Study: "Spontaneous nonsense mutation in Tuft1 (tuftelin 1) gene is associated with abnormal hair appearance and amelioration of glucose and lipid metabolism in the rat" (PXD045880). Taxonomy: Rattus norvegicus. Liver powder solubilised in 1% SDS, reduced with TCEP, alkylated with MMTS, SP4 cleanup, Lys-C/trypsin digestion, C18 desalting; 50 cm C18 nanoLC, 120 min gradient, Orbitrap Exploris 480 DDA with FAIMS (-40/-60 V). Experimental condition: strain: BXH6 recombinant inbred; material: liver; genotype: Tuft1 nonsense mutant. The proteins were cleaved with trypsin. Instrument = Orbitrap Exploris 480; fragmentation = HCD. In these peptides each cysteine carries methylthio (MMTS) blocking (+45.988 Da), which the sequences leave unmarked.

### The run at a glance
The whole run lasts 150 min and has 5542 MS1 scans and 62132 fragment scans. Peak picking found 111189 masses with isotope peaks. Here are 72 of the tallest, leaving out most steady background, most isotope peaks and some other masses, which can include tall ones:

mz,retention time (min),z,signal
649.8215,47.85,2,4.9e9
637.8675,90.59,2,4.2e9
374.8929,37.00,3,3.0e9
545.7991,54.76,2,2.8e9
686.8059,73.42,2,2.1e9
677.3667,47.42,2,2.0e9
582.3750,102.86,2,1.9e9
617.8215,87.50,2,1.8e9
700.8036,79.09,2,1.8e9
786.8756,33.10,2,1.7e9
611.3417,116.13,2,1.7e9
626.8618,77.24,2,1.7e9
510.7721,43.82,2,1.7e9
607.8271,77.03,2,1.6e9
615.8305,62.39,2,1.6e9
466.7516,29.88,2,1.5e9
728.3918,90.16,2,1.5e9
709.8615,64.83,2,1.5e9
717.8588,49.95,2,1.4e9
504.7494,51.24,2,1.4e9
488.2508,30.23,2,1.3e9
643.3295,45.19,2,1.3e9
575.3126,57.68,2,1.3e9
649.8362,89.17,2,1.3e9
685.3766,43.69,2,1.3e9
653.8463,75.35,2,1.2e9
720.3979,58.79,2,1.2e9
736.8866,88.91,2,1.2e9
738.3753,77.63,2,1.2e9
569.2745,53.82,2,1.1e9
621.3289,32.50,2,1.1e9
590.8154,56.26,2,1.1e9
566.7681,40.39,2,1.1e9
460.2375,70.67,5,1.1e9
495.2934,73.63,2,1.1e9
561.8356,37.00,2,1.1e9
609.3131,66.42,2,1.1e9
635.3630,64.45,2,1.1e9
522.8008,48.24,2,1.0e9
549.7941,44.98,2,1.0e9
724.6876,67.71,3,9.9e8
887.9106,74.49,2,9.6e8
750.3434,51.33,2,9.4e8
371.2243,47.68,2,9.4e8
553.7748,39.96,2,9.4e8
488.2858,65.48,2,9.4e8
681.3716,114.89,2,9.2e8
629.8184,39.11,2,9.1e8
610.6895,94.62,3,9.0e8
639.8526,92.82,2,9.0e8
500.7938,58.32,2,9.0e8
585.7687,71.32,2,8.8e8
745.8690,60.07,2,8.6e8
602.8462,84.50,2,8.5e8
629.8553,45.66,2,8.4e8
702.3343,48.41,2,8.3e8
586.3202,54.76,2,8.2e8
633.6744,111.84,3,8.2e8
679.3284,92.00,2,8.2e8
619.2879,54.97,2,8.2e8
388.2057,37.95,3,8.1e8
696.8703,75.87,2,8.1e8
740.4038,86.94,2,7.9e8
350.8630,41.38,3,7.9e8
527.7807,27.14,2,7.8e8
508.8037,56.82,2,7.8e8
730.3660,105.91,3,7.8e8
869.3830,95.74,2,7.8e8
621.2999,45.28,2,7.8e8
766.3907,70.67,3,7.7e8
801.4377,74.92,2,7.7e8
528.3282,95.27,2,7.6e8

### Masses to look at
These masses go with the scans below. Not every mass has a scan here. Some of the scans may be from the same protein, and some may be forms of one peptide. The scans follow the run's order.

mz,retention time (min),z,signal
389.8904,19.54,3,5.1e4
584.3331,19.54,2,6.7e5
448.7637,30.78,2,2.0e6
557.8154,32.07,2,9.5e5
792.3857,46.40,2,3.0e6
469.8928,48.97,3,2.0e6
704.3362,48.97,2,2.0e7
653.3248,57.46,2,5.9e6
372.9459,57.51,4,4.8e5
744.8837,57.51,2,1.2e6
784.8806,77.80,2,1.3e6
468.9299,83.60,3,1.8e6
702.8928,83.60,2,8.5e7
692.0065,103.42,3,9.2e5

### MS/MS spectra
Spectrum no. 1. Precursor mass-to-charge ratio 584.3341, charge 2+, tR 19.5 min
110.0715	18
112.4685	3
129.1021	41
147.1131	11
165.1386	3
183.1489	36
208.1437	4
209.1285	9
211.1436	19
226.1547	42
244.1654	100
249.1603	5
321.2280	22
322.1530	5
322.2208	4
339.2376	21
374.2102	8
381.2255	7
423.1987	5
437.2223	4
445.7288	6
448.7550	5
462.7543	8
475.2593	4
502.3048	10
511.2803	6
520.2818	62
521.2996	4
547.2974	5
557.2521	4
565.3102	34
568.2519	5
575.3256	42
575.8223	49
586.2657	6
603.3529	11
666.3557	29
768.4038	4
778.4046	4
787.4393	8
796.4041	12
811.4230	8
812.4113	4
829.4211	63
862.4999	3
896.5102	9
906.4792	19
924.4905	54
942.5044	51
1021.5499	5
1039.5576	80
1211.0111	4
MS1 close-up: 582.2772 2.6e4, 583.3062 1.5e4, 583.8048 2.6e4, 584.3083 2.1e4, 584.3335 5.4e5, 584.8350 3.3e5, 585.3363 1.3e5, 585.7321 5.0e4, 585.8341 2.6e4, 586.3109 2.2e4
Best match: KPIYTPSHPK (confidence 99%)
Ions assigned:
147.1131 → y1
244.1654 → y2
381.2255 → y3
565.3102 → y5
666.3557 → y6
829.4211 → y7
942.5044 → y8
1039.5576 → y9
520.2818 → y9++
226.1547 → b2
339.2376 → b3
502.3048 → b4
603.3529 → b5
787.4393 → b7
924.4905 → b8
462.7543 → b8++
1021.5499 → b9
511.2803 → b9++
129.1021 → y1-H2O
547.2974 → y5-H2O
811.4230 → y7-H2O
208.1437 → b2-H2O
209.1285 → b2-NH3
321.2280 → b3-H2O
906.4792 → b8-H2O
575.3256 → precursor-H2O++
575.8223 → precursor-NH3++
183.1489 → int. PI-CO
211.1436 → int. PI
322.1530 → int. PSH
374.2102 → int. PIY
423.1987 → int. TPSH
475.2593 → int. PIYT
110.0715 → immonium H

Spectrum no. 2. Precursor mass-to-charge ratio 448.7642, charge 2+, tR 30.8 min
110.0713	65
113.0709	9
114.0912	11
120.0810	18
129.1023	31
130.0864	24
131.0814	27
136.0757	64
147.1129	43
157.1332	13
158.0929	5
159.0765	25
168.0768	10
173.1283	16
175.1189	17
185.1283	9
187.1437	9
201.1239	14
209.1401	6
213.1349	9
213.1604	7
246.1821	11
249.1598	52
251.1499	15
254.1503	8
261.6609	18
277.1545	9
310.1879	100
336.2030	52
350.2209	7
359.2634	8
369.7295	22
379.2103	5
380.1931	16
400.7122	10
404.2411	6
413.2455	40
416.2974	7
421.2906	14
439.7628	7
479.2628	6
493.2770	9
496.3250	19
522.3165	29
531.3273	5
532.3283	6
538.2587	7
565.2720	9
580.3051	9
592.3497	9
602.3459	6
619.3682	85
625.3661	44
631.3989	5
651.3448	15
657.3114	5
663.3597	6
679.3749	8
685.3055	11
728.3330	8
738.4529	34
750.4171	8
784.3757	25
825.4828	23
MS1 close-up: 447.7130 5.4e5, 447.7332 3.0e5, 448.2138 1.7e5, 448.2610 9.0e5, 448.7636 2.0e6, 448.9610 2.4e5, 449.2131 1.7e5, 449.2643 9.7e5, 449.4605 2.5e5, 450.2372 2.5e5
Best match: ASLEHLVK (confidence 99%)
Ions assigned:
147.1129 → y1
246.1821 → y2
359.2634 → y3
496.3250 → y4
625.3661 → y5
738.4529 → y6
369.7295 → y6++
825.4828 → y7
413.2455 → y7++
159.0765 → b2
538.2587 → b5
651.3448 → b6
750.4171 → b7
129.1023 → y1-H2O
130.0864 → y1-NH3
404.2411 → y7-H2O++
254.1503 → b3-H2O
131.0814 → a2
439.7628 → precursor-H2O++
350.2209 → int. HLV
380.1931 → int. LEH
479.2628 → int. EHLV
493.2770 → int. LEHL
110.0713 → immonium H

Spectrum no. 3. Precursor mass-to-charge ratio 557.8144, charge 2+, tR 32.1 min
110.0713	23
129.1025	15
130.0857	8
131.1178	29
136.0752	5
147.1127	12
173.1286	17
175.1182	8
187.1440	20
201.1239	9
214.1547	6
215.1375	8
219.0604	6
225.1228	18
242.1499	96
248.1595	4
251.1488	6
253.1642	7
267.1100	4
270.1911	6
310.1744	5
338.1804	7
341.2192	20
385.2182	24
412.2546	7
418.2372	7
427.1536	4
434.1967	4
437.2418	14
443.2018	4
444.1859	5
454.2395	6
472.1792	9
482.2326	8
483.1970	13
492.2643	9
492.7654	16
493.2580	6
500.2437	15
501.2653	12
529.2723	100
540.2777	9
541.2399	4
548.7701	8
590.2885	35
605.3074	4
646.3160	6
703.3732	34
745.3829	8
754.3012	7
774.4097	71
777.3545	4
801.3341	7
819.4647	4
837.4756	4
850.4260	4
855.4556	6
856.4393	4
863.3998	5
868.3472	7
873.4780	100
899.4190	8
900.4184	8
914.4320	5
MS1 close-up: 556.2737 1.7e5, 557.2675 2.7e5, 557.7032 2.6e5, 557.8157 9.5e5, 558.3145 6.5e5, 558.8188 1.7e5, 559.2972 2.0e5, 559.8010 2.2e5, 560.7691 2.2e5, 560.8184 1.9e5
Best match: LQVALGDRDK (confidence 99%)
Ions assigned:
147.1127 → y1
418.2372 → y3
590.2885 → y5
703.3732 → y6
774.4097 → y7
873.4780 → y8
437.2418 → y8++
242.1499 → b2
341.2192 → b3
412.2546 → b4
129.1025 → y1-H2O
130.0857 → y1-NH3
492.2643 → y9-H2O++
225.1228 → b2-NH3
214.1547 → a2
444.1859 → int. GDRD

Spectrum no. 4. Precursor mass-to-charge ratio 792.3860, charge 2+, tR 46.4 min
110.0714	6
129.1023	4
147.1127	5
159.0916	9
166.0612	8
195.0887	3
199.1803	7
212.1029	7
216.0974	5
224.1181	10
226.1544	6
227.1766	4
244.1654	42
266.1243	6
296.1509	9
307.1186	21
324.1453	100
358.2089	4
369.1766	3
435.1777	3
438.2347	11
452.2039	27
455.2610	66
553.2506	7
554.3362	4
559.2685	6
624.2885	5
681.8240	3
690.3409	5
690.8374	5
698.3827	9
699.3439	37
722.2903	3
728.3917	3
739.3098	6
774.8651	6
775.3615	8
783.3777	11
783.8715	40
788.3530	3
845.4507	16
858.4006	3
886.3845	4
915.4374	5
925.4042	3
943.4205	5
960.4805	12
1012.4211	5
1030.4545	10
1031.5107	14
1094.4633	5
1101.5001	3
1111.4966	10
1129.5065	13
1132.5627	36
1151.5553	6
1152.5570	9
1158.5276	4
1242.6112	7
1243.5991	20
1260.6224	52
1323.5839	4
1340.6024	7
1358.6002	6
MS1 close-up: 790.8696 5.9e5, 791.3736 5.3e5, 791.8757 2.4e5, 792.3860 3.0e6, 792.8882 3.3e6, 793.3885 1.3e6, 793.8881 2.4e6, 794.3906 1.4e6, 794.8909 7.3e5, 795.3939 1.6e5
Best match: WHQTADFGSVPNPK (confidence 99%)
Ions assigned:
147.1127 → y1
244.1654 → y2
358.2089 → y3
455.2610 → y4
698.3827 → y7
845.4507 → y8
960.4805 → y9
1031.5107 → y10
1132.5627 → y11
1260.6224 → y12
699.3439 → y13++
324.1453 → b2
452.2039 → b3
553.2506 → b4
624.2885 → b5
739.3098 → b6
886.3845 → b7
1129.5065 → b10
1340.6024 → b12
129.1023 → y1-H2O
226.1544 → y2-H2O
438.2347 → y4-NH3
1242.6112 → y12-H2O
1243.5991 → y12-NH3
690.3409 → y13-H2O++
690.8374 → y13-NH3++
435.1777 → b3-NH3
722.2903 → b6-NH3
1012.4211 → b9-H2O
1111.4966 → b10-H2O
1323.5839 → b12-NH3
296.1509 → a2
783.3777 → precursor-H2O++
783.8715 → precursor-NH3++
212.1029 → int. PN
266.1243 → int. HQ
110.0714 → immonium H
159.0916 → immonium W

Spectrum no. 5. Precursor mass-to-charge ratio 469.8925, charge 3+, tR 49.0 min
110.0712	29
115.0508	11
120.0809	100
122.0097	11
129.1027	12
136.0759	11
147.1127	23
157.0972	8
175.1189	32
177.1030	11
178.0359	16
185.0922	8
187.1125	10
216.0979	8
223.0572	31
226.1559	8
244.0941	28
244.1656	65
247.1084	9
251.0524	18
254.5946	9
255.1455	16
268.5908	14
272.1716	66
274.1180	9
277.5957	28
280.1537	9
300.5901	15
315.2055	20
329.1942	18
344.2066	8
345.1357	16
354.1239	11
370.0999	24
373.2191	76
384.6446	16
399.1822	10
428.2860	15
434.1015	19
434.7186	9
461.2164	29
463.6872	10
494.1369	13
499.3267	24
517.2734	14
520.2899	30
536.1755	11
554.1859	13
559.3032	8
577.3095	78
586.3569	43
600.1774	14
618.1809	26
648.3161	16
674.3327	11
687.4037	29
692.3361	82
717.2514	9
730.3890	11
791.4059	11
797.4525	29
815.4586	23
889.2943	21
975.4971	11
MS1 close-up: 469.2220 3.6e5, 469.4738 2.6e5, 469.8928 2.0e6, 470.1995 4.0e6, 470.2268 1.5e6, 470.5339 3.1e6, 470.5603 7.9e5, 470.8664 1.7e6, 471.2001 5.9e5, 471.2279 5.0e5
Best match: CTGGEVGATSALAPK (confidence 99%)
Ions assigned:
147.1127 → y1
244.1656 → y2
315.2055 → y3
428.2860 → y4
499.3267 → y5
586.3569 → y6
687.4037 → y7
344.2066 → y7++
815.4586 → y9
251.0524 → b2
494.1369 → b5
129.1027 → y1-H2O
226.1559 → y2-H2O
797.4525 → y9-H2O
122.0097 → a1
223.0572 → a2
216.0979 → int. TGG
244.0941 → int. GGE
Probable co-eluting peptide: M(ox)CHPSVDGFTPR (3+, m/z 470.20): y1 175.1189, y2 272.1716, y3 373.2191, b3 434.1015, y4 520.2899, y5 577.3095, b5 618.1809, y6 692.3361, b6 717.2514, y7 791.4059, b8 889.2943

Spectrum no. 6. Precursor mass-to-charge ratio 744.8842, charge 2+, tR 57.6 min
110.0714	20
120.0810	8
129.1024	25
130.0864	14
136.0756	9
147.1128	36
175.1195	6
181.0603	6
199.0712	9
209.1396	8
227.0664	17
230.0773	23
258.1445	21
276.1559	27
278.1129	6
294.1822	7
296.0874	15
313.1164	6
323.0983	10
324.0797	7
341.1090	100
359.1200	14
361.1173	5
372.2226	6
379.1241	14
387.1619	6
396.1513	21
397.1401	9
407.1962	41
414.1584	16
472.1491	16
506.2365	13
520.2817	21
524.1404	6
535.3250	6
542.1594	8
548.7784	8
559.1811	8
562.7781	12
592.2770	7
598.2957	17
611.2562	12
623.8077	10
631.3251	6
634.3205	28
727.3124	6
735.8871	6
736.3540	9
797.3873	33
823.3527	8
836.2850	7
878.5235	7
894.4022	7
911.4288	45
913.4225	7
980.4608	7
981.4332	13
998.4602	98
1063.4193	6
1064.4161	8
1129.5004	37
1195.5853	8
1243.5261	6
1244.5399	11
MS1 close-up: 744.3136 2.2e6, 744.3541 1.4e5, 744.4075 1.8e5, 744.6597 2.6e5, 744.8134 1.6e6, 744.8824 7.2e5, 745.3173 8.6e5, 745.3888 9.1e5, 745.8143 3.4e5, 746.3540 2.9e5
Best match: RDDSHPFVGLAFK (confidence 99%)
Ions assigned:
147.1128 → y1
294.1822 → y2
535.3250 → y5
878.5235 → y8
387.1619 → b3
611.2562 → b5
506.2365 → b9++
562.7781 → b10++
1195.5853 → b11
598.2957 → b11++
129.1024 → y1-H2O
130.0864 → y1-NH3
110.0714 → immonium H
120.0810 → immonium F

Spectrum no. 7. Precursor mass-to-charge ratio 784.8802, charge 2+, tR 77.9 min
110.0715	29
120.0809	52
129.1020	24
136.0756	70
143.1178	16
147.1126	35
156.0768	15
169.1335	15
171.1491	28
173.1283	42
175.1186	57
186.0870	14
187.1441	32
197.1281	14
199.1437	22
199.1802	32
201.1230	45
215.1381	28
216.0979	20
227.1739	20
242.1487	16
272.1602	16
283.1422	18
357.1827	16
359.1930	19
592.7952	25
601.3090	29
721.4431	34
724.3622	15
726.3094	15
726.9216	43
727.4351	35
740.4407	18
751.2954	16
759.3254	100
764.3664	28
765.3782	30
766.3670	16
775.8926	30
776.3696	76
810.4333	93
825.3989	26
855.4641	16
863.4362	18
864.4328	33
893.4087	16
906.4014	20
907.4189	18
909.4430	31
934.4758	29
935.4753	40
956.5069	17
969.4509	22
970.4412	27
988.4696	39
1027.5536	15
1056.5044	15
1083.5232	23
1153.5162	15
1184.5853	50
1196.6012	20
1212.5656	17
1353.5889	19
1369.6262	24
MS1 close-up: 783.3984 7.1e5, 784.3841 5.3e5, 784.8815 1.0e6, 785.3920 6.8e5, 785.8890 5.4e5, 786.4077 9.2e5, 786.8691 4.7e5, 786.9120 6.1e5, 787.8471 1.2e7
Best match: RAESAEDFPMLFR (confidence 90%)
Ions assigned:
175.1186 → y1
810.4333 → y6
1212.5656 → y10
357.1827 → b3
759.3254 → b7
906.4014 → b8
776.3696 → precursor-NH3++
120.0809 → immonium F

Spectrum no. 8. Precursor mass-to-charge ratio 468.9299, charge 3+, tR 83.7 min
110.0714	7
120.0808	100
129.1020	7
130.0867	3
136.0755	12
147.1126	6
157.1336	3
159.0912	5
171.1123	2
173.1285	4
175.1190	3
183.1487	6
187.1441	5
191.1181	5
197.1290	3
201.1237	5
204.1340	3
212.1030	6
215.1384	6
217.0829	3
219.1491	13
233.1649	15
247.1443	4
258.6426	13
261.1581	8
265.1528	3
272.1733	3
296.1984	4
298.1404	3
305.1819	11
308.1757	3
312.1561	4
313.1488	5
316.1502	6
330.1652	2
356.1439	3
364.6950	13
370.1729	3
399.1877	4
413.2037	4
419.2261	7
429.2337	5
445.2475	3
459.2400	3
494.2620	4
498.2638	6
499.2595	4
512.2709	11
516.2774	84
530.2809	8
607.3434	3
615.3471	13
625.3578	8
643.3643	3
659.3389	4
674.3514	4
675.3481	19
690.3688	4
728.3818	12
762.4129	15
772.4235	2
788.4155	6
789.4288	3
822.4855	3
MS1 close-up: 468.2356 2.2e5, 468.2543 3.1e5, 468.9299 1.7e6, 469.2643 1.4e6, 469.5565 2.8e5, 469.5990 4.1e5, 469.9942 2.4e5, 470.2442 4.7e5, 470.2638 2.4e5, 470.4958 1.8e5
Best match: LTVDTIFVPNTGK (confidence 99%)
Ions assigned:
147.1126 → y1
204.1340 → y2
305.1819 → y3
419.2261 → y4
516.2774 → y5
258.6426 → y5++
615.3471 → y6
308.1757 → y6++
762.4129 → y7
215.1384 → b2
429.2337 → b4
530.2809 → b5
643.3643 → b6
129.1020 → y1-H2O
130.0867 → y1-NH3
498.2638 → y5-H2O
197.1290 → b2-H2O
296.1984 → b3-H2O
512.2709 → b5-H2O
625.3578 → b6-H2O
772.4235 → b7-H2O
187.1441 → a2
173.1285 → int. TV-CO
201.1237 → int. TV
212.1030 → int. PN
217.0829 → int. DT
219.1491 → int. FV-CO
233.1649 → int. IF-CO
247.1443 → int. FV
261.1581 → int. IF
298.1404 → int. TVD-H2O
312.1561 → int. DTI-H2O
313.1488 → int. PNT
316.1502 → int. TVD
330.1652 → int. DTI
370.1729 → int. PNTG
120.0808 → immonium F

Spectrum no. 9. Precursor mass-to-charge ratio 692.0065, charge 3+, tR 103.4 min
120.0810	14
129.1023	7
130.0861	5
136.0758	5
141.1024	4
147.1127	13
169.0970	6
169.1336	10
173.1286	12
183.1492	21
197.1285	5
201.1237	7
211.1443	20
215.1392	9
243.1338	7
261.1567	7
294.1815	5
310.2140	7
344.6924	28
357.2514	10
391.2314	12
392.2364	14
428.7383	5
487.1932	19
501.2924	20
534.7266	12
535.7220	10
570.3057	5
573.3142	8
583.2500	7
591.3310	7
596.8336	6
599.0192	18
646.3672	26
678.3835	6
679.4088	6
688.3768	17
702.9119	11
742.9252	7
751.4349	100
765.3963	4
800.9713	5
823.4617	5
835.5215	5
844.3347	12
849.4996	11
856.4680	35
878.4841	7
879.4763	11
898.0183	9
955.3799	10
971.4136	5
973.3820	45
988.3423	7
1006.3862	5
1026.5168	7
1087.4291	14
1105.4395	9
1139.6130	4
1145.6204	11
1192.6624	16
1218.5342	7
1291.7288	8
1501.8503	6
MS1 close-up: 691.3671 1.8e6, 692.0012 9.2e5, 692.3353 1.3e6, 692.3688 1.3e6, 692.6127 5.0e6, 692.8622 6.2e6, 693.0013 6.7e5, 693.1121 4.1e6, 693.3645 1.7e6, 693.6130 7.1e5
Best match: (pyro)-QCAVYHTSSVLPAPPFTAR (confidence 90%)
Ions assigned:
591.3310 → y5
688.3768 → y6
344.6924 → y6++
856.4680 → y8
428.7383 → y8++
1006.3862 → b9
1105.4395 → b10
1218.5342 → b11
573.3142 → y5-H2O
1087.4291 → b10-H2O
120.0810 → immonium F
136.0758 → immonium Y

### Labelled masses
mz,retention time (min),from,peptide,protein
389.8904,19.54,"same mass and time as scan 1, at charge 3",KPIYTPSHPK,Enpp1
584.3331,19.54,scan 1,KPIYTPSHPK,Enpp1
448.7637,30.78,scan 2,ASLEHLVK,Fyco1
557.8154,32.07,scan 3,LQVALGDRDK,Fyco1
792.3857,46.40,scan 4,WHQTADFGSVPNPK,Siae
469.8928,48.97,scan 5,CTGGEVGATSALAPK,Rpl12
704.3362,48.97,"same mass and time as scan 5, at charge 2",CTGGEVGATSALAPK,Rpl12
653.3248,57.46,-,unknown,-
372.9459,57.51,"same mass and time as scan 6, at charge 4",RDDSHPFVGLAFK,Gfm1
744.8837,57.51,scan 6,RDDSHPFVGLAFK,Gfm1
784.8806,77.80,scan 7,RAESAEDFPMLFR,Acacb
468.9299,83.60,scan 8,LTVDTIFVPNTGK,Vdac3
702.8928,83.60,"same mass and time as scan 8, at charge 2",LTVDTIFVPNTGK,Vdac3
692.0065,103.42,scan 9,(pyro)-QCAVYHTSSVLPAPPFTAR,Siae

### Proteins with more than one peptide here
- Scans 2 and 3: 2 peptides of FYVE and coiled-coil domain-containing protein 1 (Fyco1, D3Z9D2). These scans cover residues 433-440 and 772-781 of its 1451 residues.
- Scans 4 and 9: 2 peptides of Sialate O-acetylesterase (Siae, P82450). These scans cover residues 368-381 and 518-536 of its 542 residues.